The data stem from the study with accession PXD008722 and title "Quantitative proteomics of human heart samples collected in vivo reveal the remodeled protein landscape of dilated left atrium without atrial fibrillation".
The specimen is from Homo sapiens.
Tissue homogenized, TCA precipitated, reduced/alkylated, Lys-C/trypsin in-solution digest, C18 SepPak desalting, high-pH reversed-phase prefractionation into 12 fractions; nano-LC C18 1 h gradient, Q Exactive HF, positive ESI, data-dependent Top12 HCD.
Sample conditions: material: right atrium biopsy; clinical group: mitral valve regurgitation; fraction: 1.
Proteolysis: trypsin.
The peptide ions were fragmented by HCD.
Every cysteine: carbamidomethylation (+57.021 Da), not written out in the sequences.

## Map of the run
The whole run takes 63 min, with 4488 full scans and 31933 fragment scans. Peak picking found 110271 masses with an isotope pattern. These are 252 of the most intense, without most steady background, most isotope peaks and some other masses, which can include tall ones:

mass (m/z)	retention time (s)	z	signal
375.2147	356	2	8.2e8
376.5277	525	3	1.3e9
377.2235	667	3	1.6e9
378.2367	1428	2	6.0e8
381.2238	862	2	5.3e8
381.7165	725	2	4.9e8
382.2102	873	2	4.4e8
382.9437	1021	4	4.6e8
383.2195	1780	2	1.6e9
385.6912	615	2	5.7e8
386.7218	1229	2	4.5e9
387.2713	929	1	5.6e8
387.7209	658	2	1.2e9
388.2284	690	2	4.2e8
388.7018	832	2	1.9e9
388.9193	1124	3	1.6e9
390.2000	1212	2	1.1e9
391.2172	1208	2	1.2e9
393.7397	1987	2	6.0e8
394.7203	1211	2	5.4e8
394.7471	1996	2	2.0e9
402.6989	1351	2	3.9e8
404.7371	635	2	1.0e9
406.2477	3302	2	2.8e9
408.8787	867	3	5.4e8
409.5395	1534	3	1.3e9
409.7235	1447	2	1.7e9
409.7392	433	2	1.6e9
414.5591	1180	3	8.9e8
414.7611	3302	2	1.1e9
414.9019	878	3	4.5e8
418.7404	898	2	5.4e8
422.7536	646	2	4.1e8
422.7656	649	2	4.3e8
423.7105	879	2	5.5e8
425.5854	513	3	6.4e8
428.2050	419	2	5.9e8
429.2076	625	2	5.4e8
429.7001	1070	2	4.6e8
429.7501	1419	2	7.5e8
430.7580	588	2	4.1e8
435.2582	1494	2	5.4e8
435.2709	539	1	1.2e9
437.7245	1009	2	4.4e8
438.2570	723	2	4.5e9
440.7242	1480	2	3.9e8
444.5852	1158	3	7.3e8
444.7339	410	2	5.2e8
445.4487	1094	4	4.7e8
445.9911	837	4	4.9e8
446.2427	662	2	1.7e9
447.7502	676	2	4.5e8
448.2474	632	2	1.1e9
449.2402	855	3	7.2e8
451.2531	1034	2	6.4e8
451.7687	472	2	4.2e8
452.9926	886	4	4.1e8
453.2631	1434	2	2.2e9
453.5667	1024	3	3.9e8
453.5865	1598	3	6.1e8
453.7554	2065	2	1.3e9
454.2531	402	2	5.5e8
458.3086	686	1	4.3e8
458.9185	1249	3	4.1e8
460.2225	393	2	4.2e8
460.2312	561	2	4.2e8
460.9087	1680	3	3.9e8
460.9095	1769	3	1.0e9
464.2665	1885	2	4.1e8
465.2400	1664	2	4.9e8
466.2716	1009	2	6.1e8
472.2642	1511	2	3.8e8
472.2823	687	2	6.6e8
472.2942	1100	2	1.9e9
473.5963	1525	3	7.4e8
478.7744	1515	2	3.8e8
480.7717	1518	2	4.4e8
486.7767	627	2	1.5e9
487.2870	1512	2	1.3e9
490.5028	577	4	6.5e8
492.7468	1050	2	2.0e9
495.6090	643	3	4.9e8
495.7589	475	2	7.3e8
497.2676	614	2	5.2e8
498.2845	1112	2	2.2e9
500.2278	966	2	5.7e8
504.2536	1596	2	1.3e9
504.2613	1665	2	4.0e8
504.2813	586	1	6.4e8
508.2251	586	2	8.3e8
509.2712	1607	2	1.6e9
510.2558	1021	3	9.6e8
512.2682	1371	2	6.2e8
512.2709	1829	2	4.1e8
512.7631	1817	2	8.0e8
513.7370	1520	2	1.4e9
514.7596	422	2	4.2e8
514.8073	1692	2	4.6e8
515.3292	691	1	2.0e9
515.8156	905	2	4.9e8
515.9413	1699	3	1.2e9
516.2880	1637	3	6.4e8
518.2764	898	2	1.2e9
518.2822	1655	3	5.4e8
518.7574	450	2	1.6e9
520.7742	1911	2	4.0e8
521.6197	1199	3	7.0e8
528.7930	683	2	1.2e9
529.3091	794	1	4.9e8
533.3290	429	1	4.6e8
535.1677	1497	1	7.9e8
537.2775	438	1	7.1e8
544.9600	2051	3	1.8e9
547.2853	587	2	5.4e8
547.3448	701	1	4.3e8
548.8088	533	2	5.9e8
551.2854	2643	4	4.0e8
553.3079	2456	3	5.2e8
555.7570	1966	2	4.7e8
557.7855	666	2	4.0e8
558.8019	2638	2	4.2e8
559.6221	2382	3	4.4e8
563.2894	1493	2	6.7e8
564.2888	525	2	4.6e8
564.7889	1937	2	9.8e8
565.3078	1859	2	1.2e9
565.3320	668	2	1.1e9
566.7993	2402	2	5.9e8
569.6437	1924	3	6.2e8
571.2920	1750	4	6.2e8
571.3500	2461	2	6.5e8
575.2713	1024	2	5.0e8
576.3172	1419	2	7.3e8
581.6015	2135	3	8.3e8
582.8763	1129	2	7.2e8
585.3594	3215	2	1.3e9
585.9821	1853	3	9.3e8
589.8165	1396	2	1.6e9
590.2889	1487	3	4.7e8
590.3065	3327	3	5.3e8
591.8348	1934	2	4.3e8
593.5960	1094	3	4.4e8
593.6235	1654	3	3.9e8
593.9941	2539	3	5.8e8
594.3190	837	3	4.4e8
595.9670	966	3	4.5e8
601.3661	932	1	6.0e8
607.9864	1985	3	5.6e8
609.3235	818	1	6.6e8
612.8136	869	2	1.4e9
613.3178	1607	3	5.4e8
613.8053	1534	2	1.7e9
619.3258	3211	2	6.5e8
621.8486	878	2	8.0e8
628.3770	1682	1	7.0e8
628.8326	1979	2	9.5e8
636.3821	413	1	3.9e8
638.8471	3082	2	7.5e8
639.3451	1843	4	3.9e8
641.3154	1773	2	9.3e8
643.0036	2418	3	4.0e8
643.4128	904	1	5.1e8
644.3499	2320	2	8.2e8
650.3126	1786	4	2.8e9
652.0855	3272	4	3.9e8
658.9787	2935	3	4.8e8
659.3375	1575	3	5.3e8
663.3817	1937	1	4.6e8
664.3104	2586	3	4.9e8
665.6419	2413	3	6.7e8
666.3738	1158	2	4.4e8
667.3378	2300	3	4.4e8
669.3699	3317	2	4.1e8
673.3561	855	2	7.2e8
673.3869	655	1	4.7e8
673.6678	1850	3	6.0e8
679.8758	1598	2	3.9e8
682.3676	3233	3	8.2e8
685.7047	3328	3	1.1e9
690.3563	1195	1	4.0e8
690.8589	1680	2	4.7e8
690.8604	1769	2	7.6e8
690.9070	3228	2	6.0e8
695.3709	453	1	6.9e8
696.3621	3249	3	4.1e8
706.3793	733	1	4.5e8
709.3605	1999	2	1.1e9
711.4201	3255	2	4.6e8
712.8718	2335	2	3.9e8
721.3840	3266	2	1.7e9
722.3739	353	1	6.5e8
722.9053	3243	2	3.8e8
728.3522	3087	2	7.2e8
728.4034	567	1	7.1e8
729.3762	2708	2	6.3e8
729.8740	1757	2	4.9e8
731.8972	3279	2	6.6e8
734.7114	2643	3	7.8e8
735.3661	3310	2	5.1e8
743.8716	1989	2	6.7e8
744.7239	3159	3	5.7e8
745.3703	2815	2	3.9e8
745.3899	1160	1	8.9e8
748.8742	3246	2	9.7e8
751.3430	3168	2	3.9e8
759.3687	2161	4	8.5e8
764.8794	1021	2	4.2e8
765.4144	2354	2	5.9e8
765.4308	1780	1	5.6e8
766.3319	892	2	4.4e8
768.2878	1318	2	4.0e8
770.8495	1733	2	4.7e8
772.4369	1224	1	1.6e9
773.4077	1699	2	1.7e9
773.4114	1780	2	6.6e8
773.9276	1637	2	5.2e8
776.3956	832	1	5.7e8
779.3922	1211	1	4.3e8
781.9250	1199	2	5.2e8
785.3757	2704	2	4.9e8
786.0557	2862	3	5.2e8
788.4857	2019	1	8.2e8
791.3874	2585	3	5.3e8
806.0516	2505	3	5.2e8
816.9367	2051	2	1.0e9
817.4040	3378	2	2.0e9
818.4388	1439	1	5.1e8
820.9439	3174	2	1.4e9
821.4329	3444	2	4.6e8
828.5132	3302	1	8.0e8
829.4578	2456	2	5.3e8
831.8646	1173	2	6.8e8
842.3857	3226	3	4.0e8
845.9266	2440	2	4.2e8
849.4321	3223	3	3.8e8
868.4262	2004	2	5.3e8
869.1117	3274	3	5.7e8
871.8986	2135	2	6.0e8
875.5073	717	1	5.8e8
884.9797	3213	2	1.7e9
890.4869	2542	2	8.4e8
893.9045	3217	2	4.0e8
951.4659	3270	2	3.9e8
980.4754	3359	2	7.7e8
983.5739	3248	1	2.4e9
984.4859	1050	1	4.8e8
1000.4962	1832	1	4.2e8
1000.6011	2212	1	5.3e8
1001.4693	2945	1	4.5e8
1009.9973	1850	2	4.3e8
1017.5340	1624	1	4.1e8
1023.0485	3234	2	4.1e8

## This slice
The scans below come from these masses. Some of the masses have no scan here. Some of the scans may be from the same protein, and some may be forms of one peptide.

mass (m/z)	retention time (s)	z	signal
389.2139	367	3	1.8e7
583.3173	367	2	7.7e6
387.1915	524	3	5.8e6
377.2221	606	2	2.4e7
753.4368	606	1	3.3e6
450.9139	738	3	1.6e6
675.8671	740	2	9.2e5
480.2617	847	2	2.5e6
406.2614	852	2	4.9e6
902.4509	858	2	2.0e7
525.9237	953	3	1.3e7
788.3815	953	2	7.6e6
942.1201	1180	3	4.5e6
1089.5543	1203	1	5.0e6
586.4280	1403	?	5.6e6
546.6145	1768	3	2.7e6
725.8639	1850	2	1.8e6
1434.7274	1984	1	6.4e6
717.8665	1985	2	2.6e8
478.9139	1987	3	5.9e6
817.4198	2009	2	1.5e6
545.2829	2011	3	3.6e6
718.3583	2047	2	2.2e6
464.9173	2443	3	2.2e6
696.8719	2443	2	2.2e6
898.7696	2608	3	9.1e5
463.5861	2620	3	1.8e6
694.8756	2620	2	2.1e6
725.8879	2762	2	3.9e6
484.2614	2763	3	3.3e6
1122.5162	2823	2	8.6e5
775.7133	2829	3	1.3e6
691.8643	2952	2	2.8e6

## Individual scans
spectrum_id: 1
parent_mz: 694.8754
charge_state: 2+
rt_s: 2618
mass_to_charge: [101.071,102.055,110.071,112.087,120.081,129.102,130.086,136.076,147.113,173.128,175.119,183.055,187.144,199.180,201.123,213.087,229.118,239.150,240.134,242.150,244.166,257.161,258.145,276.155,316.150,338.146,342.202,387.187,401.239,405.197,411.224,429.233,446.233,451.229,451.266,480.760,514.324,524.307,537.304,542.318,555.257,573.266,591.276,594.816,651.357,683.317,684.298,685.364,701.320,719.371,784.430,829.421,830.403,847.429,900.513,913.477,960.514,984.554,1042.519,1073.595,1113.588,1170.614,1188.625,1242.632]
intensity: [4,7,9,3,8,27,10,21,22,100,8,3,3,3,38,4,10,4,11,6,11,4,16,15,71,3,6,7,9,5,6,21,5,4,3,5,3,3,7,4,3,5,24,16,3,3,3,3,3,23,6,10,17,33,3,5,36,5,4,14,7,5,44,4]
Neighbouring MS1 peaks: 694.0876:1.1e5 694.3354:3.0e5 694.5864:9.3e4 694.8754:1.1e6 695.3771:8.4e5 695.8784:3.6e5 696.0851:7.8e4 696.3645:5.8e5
Rank 1: SIDLIQKWEEK
How sure: 0.99
From: Choline-phosphate cytidylyltransferase A (PCYT1A, P49585)
Fragment ions:
101.071  Q immonium
102.055  E immonium
129.102  y(1)-H2O
130.086  y(1)-NH3
147.113  y(1)
173.128  a(2)
201.123  b(2)
229.118  int(ID)
242.150  int(IQ)
257.161  int(QK)
258.145  y(2)-H2O
276.155  y(2)
316.150  b(3)
342.202  int(IDL)
387.187  y(3)-H2O
401.239  a(4)
405.197  y(3)
411.224  b(4)-H2O
429.233  b(4)
480.760  y(7)++
514.324  a(5)
524.307  b(5)-H2O
537.304  y(8)++
542.318  b(5)
573.266  y(4)-H2O
591.276  y(4)
594.816  y(9)++
651.357  y(10)++
719.371  y(5)
829.421  y(6)-H2O
830.403  y(6)-NH3
847.429  y(6)
960.514  y(7)
984.554  b(8)
1073.595  y(8)
1113.588  b(9)
1170.614  y(9)-H2O
1188.625  y(9)
1242.632  b(10)

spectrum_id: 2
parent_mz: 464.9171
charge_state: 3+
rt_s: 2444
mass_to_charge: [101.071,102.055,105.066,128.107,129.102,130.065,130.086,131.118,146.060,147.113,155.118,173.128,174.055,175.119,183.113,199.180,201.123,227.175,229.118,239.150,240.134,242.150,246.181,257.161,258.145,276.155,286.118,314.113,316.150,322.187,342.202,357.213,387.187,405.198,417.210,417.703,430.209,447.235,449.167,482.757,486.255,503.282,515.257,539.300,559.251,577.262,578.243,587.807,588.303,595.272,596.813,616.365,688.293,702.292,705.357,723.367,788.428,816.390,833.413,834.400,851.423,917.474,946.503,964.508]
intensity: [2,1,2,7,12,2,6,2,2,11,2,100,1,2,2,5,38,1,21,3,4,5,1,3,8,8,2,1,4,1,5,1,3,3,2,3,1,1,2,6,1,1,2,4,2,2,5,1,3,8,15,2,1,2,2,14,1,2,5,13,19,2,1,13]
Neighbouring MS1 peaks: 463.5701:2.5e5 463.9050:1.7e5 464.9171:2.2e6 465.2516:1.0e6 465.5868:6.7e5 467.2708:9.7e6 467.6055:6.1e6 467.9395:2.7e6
Compared with scan 1, the neutral mass is about 3.99 Da heavier. Shared peaks include that scan's b(2), b(3), y(1), y(2) and y(3). Moved by the same mass, divided by the ion's charge: scan 1's y(4) to 595.272, y(5) to 723.367, y(6) to 851.423, y(7) to 964.508, y(7)++ to 482.757.
Rank 1: SIDLIQKW[+3.9949]EEK
How sure: 0.90
From: Choline-phosphate cytidylyltransferase A (PCYT1A, P49585)
Fragment ions:
101.071  Q immonium
102.055  E immonium
129.102  y(1)-H2O
130.086  y(1)-NH3
147.113  y(1)
173.128  a(2)
183.113  b(2)-H2O
199.180  int(LI-CO)
201.123  b(2)
227.175  int(LI)
229.118  int(ID)
242.150  int(IQ)
257.161  int(QK)
258.145  y(2)-H2O
276.155  y(2)
316.150  b(3)
342.202  int(IDL)
387.187  y(3)-H2O
405.198  y(3)
417.210  y(6)-H2O++
417.703  y(6)-NH3++
447.235  int(QKW[+3.9949])
449.167  int(W[+3.9949]EE)
482.757  y(7)++
539.300  y(8)++
577.262  y(4)-H2O
578.243  y(4)-NH3
587.807  y(9)-H2O++
588.303  y(9)-NH3++
595.272  y(4)
596.813  y(9)++
705.357  y(5)-H2O
723.367  y(5)
833.413  y(6)-H2O
834.400  y(6)-NH3
851.423  y(6)
946.503  y(7)-H2O
964.508  y(7)

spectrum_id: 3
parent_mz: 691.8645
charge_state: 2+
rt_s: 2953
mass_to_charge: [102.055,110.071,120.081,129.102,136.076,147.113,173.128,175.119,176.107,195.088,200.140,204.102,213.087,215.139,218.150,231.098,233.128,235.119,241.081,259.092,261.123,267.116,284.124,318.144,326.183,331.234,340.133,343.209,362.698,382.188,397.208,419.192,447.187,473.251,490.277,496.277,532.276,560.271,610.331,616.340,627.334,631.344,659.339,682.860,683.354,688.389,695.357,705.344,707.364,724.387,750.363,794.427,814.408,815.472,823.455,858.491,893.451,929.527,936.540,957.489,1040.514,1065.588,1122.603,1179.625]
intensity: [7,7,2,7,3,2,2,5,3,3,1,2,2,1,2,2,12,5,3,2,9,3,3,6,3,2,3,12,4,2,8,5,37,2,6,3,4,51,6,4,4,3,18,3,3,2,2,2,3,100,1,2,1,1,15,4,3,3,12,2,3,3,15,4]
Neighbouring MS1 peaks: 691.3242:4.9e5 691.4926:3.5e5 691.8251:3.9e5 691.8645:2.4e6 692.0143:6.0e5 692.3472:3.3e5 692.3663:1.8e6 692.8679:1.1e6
Rank 1: no confident match

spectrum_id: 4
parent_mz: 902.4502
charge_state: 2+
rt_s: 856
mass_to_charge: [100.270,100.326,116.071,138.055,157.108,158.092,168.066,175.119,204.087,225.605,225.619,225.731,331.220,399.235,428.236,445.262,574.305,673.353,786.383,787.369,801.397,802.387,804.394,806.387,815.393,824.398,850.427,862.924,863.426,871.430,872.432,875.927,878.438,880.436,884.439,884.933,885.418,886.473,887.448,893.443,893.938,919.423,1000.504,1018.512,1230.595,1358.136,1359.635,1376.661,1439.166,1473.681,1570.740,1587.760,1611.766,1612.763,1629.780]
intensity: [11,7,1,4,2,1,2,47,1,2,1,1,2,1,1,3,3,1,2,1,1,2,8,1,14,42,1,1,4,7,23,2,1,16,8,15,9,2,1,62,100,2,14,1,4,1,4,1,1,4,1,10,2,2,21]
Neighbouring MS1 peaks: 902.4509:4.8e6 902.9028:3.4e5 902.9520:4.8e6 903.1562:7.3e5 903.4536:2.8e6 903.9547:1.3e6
Rank 1: RLQSIGTEN[+0.9840]TEENRR
How sure: 0.75
Close rivals: RLQ[+0.9840]SIGTENTEENRR 0.20
Same sequence; the site is what is uncertain.
From: Fructose-bisphosphate aldolase A (ALDOA, P04075)
Fragment ions for the first candidate:
157.108  y(1)-H2O
158.092  y(1)-NH3
175.119  y(1)
331.220  y(2)
428.236  y(3)-NH3
445.262  y(3)
574.305  y(4)
786.383  y(6)-H2O
787.369  y(6)-NH3
804.394  y(6)
806.387  b(14)-H2O++
815.393  b(14)++
824.398  y(14)++
893.443  precursor-H2O++
893.938  precursor-NH3++
919.423  y(7)
1000.504  b(9)
1230.595  b(11)
1359.635  b(12)
1473.681  b(13)
1611.766  b(14)-H2O
1612.763  b(14)-NH3
1629.780  b(14)

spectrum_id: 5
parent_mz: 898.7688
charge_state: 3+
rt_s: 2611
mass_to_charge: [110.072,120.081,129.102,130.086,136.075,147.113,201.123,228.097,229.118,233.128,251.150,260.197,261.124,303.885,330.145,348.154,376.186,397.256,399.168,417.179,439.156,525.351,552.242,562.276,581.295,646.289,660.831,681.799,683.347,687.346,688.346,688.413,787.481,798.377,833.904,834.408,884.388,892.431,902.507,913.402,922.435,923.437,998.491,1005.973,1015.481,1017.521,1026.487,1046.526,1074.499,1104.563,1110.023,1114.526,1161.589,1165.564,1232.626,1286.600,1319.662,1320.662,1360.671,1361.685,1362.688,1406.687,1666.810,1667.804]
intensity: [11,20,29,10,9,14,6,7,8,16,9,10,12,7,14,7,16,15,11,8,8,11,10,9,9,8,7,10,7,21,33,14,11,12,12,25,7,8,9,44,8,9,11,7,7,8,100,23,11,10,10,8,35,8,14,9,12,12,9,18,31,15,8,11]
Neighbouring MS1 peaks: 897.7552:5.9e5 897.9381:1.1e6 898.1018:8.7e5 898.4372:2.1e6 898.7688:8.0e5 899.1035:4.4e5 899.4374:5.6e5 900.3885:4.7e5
Rank 1: IDFVAHDDIPYSSAGSDDVYKHIK as its M+2 isotope
How sure: 0.99
From: Choline-phosphate cytidylyltransferase A (PCYT1A, P49585) (or a close relative)
Fragment ions:
110.072  H immonium
120.081  F immonium
129.102  y(1)-H2O
130.086  y(1)-NH3
136.075  Y immonium
147.113  y(1)
201.123  a(2)
229.118  b(2)
233.128  int(PY-CO)
251.150  int(HI)
260.197  y(2)
261.124  int(PY)
330.145  int(PYS-H2O)
348.154  int(PYS)
376.186  b(3)
397.256  y(3)
439.156  int(AHDD)
525.351  y(4)
562.276  b(10)++
581.295  y(10)++
683.347  b(6)
688.413  y(5)
787.481  y(6)
798.377  b(7)
833.904  y(15)++
834.408  y(15)++ isotope
892.431  precursor-NH3+++
902.507  y(7)
913.402  b(8)
998.491  a(9)
1026.487  b(9)
1104.563  y(9)
1161.589  y(10)
1232.626  y(11)
1286.600  b(11)
1319.662  y(12)
1320.662  y(12) isotope
1406.687  y(13)
1666.810  y(15)
1667.804  y(15) isotope

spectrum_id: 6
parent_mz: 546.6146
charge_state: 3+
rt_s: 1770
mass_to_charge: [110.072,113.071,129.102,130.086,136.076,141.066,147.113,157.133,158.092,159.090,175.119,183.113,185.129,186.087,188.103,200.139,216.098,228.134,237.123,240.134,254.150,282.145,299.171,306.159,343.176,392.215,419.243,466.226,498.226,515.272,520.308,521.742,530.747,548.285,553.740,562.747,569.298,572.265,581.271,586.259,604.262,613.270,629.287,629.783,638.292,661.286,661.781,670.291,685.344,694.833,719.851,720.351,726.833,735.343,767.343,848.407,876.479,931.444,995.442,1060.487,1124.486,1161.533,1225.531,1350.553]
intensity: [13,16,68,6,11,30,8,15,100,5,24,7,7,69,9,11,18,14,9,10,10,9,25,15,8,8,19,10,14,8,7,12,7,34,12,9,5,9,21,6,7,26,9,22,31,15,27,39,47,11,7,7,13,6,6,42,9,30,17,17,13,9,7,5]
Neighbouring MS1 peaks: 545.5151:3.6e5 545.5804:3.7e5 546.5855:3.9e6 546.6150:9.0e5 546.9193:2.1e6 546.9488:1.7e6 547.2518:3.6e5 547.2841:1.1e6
Rank 1: AKWDAW[+3.9949]NELKGTSK
How sure: 0.35
Close rivals: other 0.65
From: Acyl-CoA-binding protein (DBI, P07108), if the peptide is right
Fragment ions:
129.102  y(1)-H2O
130.086  y(1)-NH3
147.113  y(1)
159.090  W immonium
183.113  b(2)-NH3
200.139  b(2)
392.215  y(4)
520.308  y(5)
569.298  y(10)++
719.851  y(12)++
720.351  y(12)++ isotope
876.479  y(8)

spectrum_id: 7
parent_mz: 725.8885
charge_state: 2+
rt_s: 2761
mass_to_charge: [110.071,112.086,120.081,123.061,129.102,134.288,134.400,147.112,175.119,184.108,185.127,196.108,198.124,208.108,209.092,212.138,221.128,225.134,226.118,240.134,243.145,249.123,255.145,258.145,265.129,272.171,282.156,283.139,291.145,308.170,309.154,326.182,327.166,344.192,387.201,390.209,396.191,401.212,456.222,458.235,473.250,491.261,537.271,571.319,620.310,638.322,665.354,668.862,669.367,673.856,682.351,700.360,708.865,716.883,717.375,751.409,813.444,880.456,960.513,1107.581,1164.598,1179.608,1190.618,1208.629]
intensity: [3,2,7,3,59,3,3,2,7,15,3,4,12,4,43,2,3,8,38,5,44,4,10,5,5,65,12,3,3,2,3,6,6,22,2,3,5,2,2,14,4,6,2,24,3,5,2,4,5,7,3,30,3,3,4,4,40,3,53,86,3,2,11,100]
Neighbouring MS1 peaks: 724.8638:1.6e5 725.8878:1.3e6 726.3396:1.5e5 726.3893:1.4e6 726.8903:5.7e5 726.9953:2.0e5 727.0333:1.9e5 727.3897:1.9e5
Rank 1: NKTFFLEIGEPR
How sure: 0.99
From: Sodium/calcium exchanger 1 (SLC8A1, P32418)
Fragment ions:
112.086  R-NH3 immonium
120.081  F immonium
175.119  y(1)
221.128  int(TF-CO)
225.134  b(2)-H2O
226.118  b(2)-NH3
243.145  b(2)
249.123  int(TF)
255.145  y(2)-NH3
272.171  y(2)
326.182  b(3)-H2O
327.166  b(3)-NH3
344.192  b(3)
396.191  int(TFF)
401.212  y(3)
458.235  y(4)
473.250  b(4)-H2O
491.261  b(4)
537.271  int(FFLE)
571.319  y(5)
638.322  b(5)
668.862  y(11)++
669.367  y(11)++ isotope
682.351  y(6)-H2O
700.360  y(6)
716.883  precursor-H2O++
717.375  precursor-NH3++
751.409  b(6)
813.444  y(7)
880.456  b(7)
960.513  y(8)
1107.581  y(9)
1179.608  b(10)
1190.618  y(10)-H2O
1208.629  y(10)

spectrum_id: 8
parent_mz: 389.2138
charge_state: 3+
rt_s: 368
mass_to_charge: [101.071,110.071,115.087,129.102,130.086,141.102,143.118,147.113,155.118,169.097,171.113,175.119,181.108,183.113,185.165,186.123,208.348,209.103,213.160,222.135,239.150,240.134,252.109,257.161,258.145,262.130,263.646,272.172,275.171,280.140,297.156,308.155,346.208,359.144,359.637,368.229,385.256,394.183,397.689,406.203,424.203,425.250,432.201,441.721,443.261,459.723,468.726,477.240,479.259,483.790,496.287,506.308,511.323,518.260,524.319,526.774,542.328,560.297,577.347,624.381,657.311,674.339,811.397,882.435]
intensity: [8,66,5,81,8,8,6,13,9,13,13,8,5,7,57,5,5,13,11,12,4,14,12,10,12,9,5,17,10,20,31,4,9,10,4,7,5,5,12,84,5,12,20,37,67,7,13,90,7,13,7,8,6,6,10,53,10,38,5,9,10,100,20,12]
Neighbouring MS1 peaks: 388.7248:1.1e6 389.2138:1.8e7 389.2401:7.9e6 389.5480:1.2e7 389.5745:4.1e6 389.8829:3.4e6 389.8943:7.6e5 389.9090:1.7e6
Rank 1: IVAAHNKCPR
How sure: 0.99
From: Small ribosomal subunit protein bS16m (MRPS16, Q9Y3D3)
Fragment ions:
110.071  H immonium
143.118  int(VA-CO)
171.113  int(VA)
175.119  y(1)
181.108  int(AH-CO)
185.165  a(2)
209.103  int(AH)
213.160  b(2)
252.109  int(HN)
272.172  y(2)
280.140  int(AAH)
394.183  int(AAHN)
397.689  y(6)-NH3++
406.203  y(6)++
432.201  y(3)
441.721  y(7)++
468.726  y(8)-NH3++
477.240  y(8)++
518.260  y(9)-NH3++
526.774  y(9)++
560.297  y(4)
657.311  y(5)-NH3
674.339  y(5)
811.397  y(6)
882.435  y(7)
Likely also present: KAPAQKVPAQK (3+), giving y(1) 147.113, y(2) 275.171, y(3) 346.208, b(4) 368.229, y(4) 443.261, b(5) 496.287, y(5) 542.328, b(6) 624.381

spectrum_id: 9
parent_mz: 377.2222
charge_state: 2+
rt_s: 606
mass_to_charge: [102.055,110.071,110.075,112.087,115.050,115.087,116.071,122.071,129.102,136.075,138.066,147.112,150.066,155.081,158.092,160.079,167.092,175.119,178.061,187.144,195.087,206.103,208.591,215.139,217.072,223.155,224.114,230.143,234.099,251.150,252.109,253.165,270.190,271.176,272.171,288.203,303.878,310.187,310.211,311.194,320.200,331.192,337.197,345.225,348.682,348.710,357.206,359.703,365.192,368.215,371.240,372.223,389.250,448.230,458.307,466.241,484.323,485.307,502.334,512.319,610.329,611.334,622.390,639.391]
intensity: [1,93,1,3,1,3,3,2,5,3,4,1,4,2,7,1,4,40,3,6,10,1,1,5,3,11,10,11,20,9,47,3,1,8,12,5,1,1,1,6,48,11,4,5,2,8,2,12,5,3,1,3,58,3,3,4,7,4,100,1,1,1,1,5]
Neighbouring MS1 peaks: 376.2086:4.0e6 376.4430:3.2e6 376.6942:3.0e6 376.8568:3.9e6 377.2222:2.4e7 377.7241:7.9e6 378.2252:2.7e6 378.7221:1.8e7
Rank 1: GGHLTIR
How sure: 0.99
From: Small ribosomal subunit protein bS16m (MRPS16, Q9Y3D3)
Fragment ions:
110.071  H immonium
112.087  R-NH3 immonium
115.050  b(2)
158.092  y(1)-NH3
167.092  int(GH-CO)
175.119  y(1)
187.144  int(LT-CO)
195.087  int(GH)
215.139  int(LT)
223.155  int(HL-CO)
224.114  a(3)
234.099  b(3)-H2O
251.150  int(HL)
252.109  b(3)
270.190  y(2)-H2O
271.176  y(2)-NH3
288.203  y(2)
311.194  y(5)-H2O++
320.200  y(5)++
337.197  a(4)
348.710  y(6)++
365.192  b(4)
368.215  precursor-H2O++
371.240  y(3)-H2O
372.223  y(3)-NH3
389.250  y(3)
448.230  b(5)-H2O
466.241  b(5)
484.323  y(4)-H2O
485.307  y(4)-NH3
502.334  y(4)
639.391  y(5)

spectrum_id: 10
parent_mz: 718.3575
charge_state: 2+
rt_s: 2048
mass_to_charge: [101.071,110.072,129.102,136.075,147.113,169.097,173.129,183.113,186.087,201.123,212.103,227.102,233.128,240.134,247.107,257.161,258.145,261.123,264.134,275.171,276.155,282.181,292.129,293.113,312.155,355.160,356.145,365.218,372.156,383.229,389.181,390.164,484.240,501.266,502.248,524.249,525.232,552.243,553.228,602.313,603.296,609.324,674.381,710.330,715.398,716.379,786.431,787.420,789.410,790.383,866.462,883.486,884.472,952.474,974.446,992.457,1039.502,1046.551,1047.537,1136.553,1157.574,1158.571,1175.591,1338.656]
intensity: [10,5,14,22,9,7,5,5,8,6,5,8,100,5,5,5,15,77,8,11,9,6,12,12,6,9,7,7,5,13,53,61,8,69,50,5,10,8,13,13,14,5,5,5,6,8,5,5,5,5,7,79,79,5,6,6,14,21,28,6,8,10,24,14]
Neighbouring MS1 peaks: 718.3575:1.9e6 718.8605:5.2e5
Rank 1: PYQ[+0.9840]YPALTPEQK
How sure: 0.90
From: Fructose-bisphosphate aldolase A (ALDOA, P04075)
Fragment ions:
101.071  Q immonium
129.102  y(1)-H2O
136.075  Y immonium
147.113  y(1)
169.097  int(PA)
227.102  int(PE)
233.128  a(2)
257.161  y(2)-H2O
258.145  y(2)-NH3
261.123  b(2)
275.171  y(2)
282.181  int(PAL)
293.113  int(YQ[+0.9840])
355.160  int(PEQ)
372.156  b(3)-H2O
383.229  int(PALT)
390.164  b(3)
484.240  y(4)-NH3
501.266  y(4)
525.232  a(4)
553.228  b(4)
602.313  y(5)
609.324  int(PALTPE)
715.398  y(6)
786.431  y(7)
866.462  y(8)-NH3
883.486  y(8)
1046.551  y(9)
1157.574  y(10)-H2O
1158.571  y(10)-NH3
1175.591  y(10)
1338.656  y(11)

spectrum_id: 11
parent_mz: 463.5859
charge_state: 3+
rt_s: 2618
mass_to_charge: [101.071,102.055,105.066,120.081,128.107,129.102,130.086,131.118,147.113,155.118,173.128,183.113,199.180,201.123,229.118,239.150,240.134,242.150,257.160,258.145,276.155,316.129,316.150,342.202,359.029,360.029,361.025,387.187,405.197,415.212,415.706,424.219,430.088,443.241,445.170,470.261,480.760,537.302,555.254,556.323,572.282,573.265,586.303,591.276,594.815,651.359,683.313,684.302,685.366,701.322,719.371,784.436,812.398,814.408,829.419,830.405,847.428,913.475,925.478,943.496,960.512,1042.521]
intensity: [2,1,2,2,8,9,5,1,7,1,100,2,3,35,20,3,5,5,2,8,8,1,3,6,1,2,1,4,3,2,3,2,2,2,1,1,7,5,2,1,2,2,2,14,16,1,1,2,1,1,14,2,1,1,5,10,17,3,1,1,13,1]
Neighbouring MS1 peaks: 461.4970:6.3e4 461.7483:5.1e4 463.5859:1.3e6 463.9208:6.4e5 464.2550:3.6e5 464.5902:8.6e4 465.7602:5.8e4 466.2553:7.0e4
The same neutral mass as scan 1, at another charge and at about the same time. Shared peaks include that scan's y(4), y(5), y(6), y(7), y(7)++, y(8)++, y(9)++ and y(10)++.
Rank 1: SIDLIQKWEEK
How sure: 0.99
From: Choline-phosphate cytidylyltransferase A (PCYT1A, P49585)
Fragment ions:
101.071  Q immonium
102.055  E immonium
129.102  y(1)-H2O
130.086  y(1)-NH3
147.113  y(1)
173.128  a(2)
183.113  b(2)-H2O
201.123  b(2)
229.118  int(ID)
242.150  int(IQ)
257.160  int(QK)
258.145  y(2)-H2O
276.155  y(2)
316.129  int(WE)
316.150  b(3)
342.202  int(IDL)
387.187  y(3)-H2O
405.197  y(3)
415.212  y(6)-H2O++
415.706  y(6)-NH3++
424.219  y(6)++
443.241  int(QKW)
445.170  int(WEE)
470.261  int(DLIQ)
480.760  y(7)++
537.302  y(8)++
556.323  int(IQKW)
572.282  int(QKWE)
573.265  y(4)-H2O
586.303  y(9)-NH3++
591.276  y(4)
594.815  y(9)++
651.359  y(10)++
719.371  y(5)
829.419  y(6)-H2O
830.405  y(6)-NH3
847.428  y(6)
960.512  y(7)

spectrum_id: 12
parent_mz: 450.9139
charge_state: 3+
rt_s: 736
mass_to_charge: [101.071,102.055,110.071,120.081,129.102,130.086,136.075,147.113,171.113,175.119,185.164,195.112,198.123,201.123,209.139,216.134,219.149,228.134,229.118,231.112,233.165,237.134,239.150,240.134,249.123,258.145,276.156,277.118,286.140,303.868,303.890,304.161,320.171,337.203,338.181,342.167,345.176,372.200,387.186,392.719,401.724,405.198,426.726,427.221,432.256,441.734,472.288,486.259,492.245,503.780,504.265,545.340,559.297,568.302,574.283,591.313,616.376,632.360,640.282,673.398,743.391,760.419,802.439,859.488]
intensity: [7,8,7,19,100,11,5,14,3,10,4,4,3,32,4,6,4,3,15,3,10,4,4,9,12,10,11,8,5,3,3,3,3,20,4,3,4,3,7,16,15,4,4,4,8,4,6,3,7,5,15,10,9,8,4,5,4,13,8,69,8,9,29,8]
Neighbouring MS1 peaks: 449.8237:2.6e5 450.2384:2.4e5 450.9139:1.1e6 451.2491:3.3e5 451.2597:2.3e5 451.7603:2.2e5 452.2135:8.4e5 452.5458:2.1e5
Rank 1: SKEFVQKVEEK
How sure: 0.99
From: Choline-phosphate cytidylyltransferase A (PCYT1A, P49585)
Fragment ions:
101.071  Q immonium
102.055  E immonium
120.081  F immonium
129.102  y(1)-H2O
130.086  y(1)-NH3
147.113  y(1)
198.123  b(2)-H2O
216.134  b(2)
258.145  y(2)-H2O
276.156  y(2)
345.176  b(3)
372.200  y(6)-NH3++
387.186  y(3)-H2O
405.198  y(3)
486.259  y(4)-H2O
492.245  b(4)
503.780  y(8)++
504.265  y(4)
559.297  y(9)-H2O++
568.302  y(9)++
574.283  b(5)-NH3
591.313  b(5)
632.360  y(5)
743.391  y(6)-NH3
760.419  y(6)
859.488  y(7)

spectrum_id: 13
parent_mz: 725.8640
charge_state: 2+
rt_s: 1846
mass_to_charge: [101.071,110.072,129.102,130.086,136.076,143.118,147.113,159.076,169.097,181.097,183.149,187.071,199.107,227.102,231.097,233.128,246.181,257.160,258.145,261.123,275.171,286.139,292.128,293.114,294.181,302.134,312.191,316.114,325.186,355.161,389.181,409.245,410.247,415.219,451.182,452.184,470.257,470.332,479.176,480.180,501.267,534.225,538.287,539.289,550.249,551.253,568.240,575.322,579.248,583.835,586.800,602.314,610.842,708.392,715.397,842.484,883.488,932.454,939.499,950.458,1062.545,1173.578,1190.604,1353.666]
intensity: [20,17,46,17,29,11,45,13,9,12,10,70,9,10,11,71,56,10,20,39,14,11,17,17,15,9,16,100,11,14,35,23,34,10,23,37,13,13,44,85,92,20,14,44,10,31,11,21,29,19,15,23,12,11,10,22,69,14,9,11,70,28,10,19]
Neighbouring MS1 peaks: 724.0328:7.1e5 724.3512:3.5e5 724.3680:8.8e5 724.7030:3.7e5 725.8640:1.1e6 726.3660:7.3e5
Rank 1: none found

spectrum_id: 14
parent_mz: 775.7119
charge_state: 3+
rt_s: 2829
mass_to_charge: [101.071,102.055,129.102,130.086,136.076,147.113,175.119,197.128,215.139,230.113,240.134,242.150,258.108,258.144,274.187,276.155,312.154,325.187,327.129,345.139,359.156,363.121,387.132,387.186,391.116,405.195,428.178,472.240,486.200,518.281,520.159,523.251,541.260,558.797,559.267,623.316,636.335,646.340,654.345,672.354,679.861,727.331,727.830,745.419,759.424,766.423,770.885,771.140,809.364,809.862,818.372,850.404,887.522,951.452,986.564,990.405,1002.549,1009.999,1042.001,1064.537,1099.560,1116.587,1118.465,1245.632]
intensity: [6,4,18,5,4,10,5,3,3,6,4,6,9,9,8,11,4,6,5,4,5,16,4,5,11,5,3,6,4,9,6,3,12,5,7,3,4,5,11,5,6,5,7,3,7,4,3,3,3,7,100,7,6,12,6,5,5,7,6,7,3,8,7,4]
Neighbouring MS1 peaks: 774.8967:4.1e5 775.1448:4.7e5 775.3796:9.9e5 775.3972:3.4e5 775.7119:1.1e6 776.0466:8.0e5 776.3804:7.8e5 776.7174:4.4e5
Rank 1: no peptide assigned

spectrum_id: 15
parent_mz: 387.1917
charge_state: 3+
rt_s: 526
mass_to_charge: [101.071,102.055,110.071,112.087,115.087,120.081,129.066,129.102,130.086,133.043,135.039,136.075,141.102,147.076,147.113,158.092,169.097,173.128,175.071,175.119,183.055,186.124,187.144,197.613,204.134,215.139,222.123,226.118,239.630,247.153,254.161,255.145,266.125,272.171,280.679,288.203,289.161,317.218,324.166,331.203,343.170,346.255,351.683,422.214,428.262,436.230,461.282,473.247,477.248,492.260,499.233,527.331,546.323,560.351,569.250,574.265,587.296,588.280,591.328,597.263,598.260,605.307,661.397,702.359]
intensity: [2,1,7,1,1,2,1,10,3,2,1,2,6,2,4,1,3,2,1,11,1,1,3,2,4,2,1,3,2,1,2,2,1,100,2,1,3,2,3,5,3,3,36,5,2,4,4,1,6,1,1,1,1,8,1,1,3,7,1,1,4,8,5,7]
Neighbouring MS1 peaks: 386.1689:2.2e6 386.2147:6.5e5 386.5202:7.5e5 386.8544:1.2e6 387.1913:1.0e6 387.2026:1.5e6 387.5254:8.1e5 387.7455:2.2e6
Rank 1: unassigned

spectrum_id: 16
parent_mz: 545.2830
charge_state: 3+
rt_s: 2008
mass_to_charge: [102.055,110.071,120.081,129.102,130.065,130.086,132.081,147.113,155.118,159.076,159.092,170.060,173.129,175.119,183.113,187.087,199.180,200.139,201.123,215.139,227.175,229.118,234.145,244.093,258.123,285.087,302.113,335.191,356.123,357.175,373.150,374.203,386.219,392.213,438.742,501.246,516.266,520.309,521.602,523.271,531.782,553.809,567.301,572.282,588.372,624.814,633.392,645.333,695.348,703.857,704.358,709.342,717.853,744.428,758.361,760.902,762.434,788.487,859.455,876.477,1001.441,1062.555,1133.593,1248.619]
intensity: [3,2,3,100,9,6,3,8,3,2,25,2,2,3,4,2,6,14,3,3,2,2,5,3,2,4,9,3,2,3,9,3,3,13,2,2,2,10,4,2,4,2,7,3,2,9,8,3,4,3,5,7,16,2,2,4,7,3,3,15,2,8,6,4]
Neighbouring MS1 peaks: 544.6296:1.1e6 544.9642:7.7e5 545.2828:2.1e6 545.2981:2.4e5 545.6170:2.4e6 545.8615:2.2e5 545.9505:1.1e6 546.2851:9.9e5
Rank 1: AKWDAWNELKGTSK
How sure: 0.99
From: Acyl-CoA-binding protein (DBI, P07108)
Fragment ions:
102.055  E immonium
129.102  y(1)-H2O
130.086  y(1)-NH3
147.113  y(1)
159.076  int(GT)
183.113  b(2)-NH3
200.139  b(2)
234.145  y(2)
244.093  int(NE)
258.123  int(AW)
302.113  int(WD)
335.191  y(3)
357.175  int(NEL)
373.150  int(WDA)
374.203  y(4)-H2O
386.219  b(3)
392.213  y(4)
438.742  y(8)++
501.246  b(4)
520.309  y(5)
521.602  y(13)+++
523.271  y(9)-NH3++
531.782  y(9)++
567.301  y(10)++
572.282  b(5)
624.814  y(11)++
633.392  y(6)
709.342  y(12)-NH3++
717.853  y(12)++
744.428  y(7)-H2O
758.361  b(6)
762.434  y(7)
859.455  y(8)-NH3
876.477  y(8)
1001.441  b(8)
1062.555  y(9)
1133.593  y(10)
1248.619  y(11)

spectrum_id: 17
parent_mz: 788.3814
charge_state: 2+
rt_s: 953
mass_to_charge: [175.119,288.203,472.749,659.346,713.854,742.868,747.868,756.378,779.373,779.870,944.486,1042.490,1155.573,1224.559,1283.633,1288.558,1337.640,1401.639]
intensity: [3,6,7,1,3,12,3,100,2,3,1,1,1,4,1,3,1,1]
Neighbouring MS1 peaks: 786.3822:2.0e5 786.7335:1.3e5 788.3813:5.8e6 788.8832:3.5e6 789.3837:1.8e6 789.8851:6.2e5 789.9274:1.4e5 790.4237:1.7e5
Rank 1: M[+15.9949]QQLDRENQELR
How sure: 0.90
From: FYVE and coiled-coil domain-containing protein 1 (FYCO1, Q9BQS8)
Fragment ions:
175.119  y(1)
288.203  y(2)
472.749  y(7)++
659.346  y(5)
756.378  precursor-CH4SO++
779.373  precursor-H2O++
779.870  precursor-NH3++
944.486  y(7)
1042.490  y(8)-NH3
1155.573  y(9)-NH3
1224.559  b(10)-CH4SO
1283.633  y(10)-NH3
1288.558  b(10)
1337.640  b(11)-CH4SO
1401.639  b(11)

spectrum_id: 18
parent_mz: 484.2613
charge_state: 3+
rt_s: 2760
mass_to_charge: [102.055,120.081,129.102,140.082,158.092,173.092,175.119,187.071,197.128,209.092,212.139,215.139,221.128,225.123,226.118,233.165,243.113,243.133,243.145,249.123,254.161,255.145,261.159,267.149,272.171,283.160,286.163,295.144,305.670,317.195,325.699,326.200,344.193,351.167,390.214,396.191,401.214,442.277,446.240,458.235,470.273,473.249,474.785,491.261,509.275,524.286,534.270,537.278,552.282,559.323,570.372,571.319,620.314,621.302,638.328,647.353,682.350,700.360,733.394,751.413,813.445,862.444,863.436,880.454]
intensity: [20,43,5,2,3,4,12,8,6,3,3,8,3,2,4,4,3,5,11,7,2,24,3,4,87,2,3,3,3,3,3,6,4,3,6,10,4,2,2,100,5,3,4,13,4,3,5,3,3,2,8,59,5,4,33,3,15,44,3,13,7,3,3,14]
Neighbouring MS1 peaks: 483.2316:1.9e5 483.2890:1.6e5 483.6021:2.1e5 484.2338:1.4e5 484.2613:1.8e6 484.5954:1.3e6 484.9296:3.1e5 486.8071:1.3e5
Same neutral mass as scan 7, at another charge and at about the same time. Recurring here: scan 7's b(7), y(1), y(2), y(3), y(4), y(5), y(6) and y(7).
Rank 1: NKTFFLEIGEPR
How sure: 0.99
From: Sodium/calcium exchanger 1 (SLC8A1, P32418)
Fragment ions:
102.055  E immonium
120.081  F immonium
158.092  y(1)-NH3
175.119  y(1)
187.071  int(GE)
215.139  int(LE-CO)
221.128  int(TF-CO)
225.123  int(LE-H2O)
226.118  b(2)-NH3
233.165  int(FL-CO)
243.133  int(LE)
243.145  b(2)
249.123  int(TF)
254.161  y(2)-H2O
255.145  y(2)-NH3
261.159  int(FL)
267.149  int(FF-CO)
272.171  y(2)
286.163  y(5)++
295.144  int(FF)
344.193  b(3)
396.191  int(TFF)
401.214  y(3)
458.235  y(4)
473.249  b(4)-H2O
491.261  b(4)
509.275  int(TFFL)
524.286  int(KTFF)
571.319  y(5)
620.314  b(5)-H2O
621.302  b(5)-NH3
638.328  b(5)
682.350  y(6)-H2O
700.360  y(6)
751.413  b(6)
813.445  y(7)
862.444  b(7)-H2O
863.436  b(7)-NH3
880.454  b(7)

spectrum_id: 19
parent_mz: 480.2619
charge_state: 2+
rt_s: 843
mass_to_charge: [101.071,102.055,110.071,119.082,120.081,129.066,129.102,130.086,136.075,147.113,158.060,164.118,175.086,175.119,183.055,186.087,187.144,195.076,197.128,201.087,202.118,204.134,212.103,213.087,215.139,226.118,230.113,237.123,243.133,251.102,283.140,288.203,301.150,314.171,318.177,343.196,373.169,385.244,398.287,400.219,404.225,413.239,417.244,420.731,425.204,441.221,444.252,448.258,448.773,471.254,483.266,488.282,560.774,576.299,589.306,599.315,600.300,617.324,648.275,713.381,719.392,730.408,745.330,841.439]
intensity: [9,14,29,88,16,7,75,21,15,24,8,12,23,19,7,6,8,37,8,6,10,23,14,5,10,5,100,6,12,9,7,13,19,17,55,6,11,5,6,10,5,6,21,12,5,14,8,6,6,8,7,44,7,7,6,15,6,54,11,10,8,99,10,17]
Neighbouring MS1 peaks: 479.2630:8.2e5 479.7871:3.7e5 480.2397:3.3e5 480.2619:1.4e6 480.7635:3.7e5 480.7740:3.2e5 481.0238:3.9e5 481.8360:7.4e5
Rank 1: TQLEAVNGK
How sure: 0.99
From: Heat shock 70 kDa protein 12B (HSPA12B, Q96MM6)
Fragment ions:
101.071  Q immonium
102.055  E immonium
129.102  y(1)-H2O
130.086  y(1)-NH3
147.113  y(1)
201.087  int(EA)
202.118  a(2)
204.134  y(2)
212.103  b(2)-H2O
213.087  b(2)-NH3
215.139  int(LE-CO)
230.113  b(2)
243.133  int(LE)
301.150  y(3)-NH3
314.171  int(LEA)
318.177  y(3)
343.196  b(3)
400.219  y(4)-NH3
413.239  int(LEAV)
417.244  y(4)
420.731  y(8)-H2O++
471.254  precursor-H2O++
488.282  y(5)
599.315  y(6)-H2O
600.300  y(6)-NH3
617.324  y(6)
713.381  y(7)-NH3
730.408  y(7)
841.439  y(8)-NH3

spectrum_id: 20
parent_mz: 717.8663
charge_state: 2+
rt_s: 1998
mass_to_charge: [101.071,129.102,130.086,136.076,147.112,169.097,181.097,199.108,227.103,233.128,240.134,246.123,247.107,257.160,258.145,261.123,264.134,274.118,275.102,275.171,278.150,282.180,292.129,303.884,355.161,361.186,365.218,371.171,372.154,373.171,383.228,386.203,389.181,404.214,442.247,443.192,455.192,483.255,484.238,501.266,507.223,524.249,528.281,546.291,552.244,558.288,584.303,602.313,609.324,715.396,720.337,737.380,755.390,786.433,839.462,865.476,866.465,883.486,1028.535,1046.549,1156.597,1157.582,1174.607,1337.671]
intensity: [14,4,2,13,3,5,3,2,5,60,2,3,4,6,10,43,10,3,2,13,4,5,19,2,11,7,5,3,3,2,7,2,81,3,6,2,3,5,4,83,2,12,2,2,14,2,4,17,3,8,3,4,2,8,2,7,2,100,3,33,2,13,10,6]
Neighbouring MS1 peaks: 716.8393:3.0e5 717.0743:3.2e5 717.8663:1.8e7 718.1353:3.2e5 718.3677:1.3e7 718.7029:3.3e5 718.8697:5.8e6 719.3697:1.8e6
Compared with scan 10, this peptide measures about 0.98 Da lighter. Recurring here: scan 10's y(1), y(2), y(4), y(5), y(6), y(7), y(8) and y(9). Moved by the same mass: scan 10's b(3) to 389.181, b(4) to 552.244, y(10) to 1174.607, y(11) to 1337.671.
Rank 1: PYQYPALTPEQK
How sure: 0.99
From: Fructose-bisphosphate aldolase A (ALDOA, P04075)
Fragment ions:
101.071  Q immonium
129.102  y(1)-H2O
130.086  y(1)-NH3
136.076  Y immonium
147.112  y(1)
169.097  int(PA)
181.097  int(TP-H2O)
199.108  int(TP)
227.103  int(PE)
233.128  a(2)
257.160  y(2)-H2O
258.145  y(2)-NH3
261.123  b(2)
264.134  int(YQ-CO)
275.171  y(2)
282.180  int(PAL)
292.129  int(YQ)
355.161  int(PEQ)
361.186  a(3)
371.171  b(3)-H2O
372.154  b(3)-NH3
383.228  int(PALT)
386.203  y(3)-H2O
389.181  b(3)
404.214  y(3)
442.247  y(8)++
455.192  int(YQY)
483.255  y(4)-H2O
484.238  y(4)-NH3
501.266  y(4)
524.249  a(4)
552.244  b(4)
584.303  y(5)-H2O
602.313  y(5)
609.324  int(PALTPE)
715.396  y(6)
720.337  b(6)
786.433  y(7)
865.476  y(8)-H2O
866.465  y(8)-NH3
883.486  y(8)
1028.535  y(9)-H2O
1046.549  y(9)
1156.597  y(10)-H2O
1157.582  y(10)-NH3
1174.607  y(10)
1337.671  y(11)

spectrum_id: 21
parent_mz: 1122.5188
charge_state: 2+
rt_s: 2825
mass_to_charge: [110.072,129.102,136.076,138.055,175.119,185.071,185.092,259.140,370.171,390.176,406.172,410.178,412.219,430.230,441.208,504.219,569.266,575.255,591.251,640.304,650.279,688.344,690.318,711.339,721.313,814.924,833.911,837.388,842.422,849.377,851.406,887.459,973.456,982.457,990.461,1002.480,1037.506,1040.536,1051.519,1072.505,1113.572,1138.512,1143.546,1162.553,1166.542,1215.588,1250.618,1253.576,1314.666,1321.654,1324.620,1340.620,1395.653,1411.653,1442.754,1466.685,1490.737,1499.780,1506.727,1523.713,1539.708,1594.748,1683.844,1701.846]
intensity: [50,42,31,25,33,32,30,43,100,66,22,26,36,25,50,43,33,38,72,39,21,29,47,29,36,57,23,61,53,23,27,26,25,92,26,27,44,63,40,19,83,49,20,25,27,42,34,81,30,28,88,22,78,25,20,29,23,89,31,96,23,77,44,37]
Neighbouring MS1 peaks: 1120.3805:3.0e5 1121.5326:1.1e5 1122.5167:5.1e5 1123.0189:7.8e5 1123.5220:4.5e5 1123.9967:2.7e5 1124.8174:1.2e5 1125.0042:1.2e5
Rank 1: YTP[+15.9949]SGQAGAAASESLFVSNHAY
How sure: 0.65
Close rivals: other 0.35
From: Fructose-bisphosphate aldolase A (ALDOA, P04075), if the peptide is right
Fragment ions:
110.072  H immonium
136.076  Y immonium
390.176  y(3)
410.178  int(SNHA)
504.219  y(4)
591.251  y(5)
650.279  b(6)
690.318  y(6)
721.313  b(7)
837.388  y(7)
849.377  b(9)
990.461  y(20)++
1037.506  y(9)
1166.542  y(10)
1253.576  y(11)
1324.620  y(12)
1395.653  y(13)
1466.685  y(14)
1523.713  y(15)
1594.748  y(16)

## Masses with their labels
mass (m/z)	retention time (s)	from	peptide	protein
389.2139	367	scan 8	IVAAHNKCPR	MRPS16
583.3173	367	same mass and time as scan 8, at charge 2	IVAAHNKCPR	MRPS16
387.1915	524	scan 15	no label	-
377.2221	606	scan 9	GGHLTIR	MRPS16
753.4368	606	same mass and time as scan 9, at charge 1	GGHLTIR	MRPS16
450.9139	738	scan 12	SKEFVQKVEEK	PCYT1A
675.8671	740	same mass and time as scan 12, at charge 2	SKEFVQKVEEK	PCYT1A
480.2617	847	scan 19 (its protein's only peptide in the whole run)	TQLEAVNGK	HSPA12B (rests on one peptide)
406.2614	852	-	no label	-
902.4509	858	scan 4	RLQSIGTEN[+0.9840]TEENRR (site uncertain)	ALDOA
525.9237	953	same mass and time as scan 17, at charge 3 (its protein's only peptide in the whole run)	M[+15.9949]QQLDRENQELR	FYCO1 (rests on one peptide)
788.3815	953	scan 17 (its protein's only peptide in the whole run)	M[+15.9949]QQLDRENQELR	FYCO1 (rests on one peptide)
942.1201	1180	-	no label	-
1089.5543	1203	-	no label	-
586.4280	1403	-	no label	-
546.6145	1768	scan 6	AKWDAW[+3.9949]NELKGTSK (only a guess)	DBI, if the peptide is right
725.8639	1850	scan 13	no label	-
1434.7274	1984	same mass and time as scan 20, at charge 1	PYQYPALTPEQK	ALDOA
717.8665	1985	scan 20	PYQYPALTPEQK	ALDOA
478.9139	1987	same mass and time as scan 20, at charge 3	PYQYPALTPEQK	ALDOA
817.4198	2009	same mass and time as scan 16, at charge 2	AKWDAWNELKGTSK	DBI
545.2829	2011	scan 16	AKWDAWNELKGTSK	DBI
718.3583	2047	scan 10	PYQ[+0.9840]YPALTPEQK	ALDOA
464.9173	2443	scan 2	SIDLIQKW[+3.9949]EEK	PCYT1A
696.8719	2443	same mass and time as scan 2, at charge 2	SIDLIQKW[+3.9949]EEK	PCYT1A
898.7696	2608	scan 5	IDFVAHDDIPYSSAGSDDVYKHIK as its M+2 isotope	PCYT1A (or a close relative)
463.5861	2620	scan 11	SIDLIQKWEEK	PCYT1A
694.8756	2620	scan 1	SIDLIQKWEEK	PCYT1A
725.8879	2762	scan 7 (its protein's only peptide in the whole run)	NKTFFLEIGEPR	SLC8A1 (rests on one peptide)
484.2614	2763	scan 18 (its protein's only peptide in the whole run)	NKTFFLEIGEPR	SLC8A1 (rests on one peptide)
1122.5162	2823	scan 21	YTP[+15.9949]SGQAGAAASESLFVSNHAY (uncertain)	ALDOA, if the peptide is right
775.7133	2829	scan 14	no label	-
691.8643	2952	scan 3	no label	-

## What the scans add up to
- Scans 1, 2, 5, 11 and 12: 3 peptides of Choline-phosphate cytidylyltransferase A (PCYT1A, P49585). These scans cover residues 163-186 and 260-281 of its 367 residues. 1 of the peptides could also come from a close relative.
- Scans 4, 10 and 20: 2 peptides of Fructose-bisphosphate aldolase A (ALDOA, P04075). These scans cover residues 2-13 and 43-57 of its 364 residues. Scan 21 may belong here too.
- Scans 8 and 9: 2 peptides of Small ribosomal subunit protein bS16m (MRPS16, Q9Y3D3). These scans cover residues 14-20 and 34-43 of its 137 residues.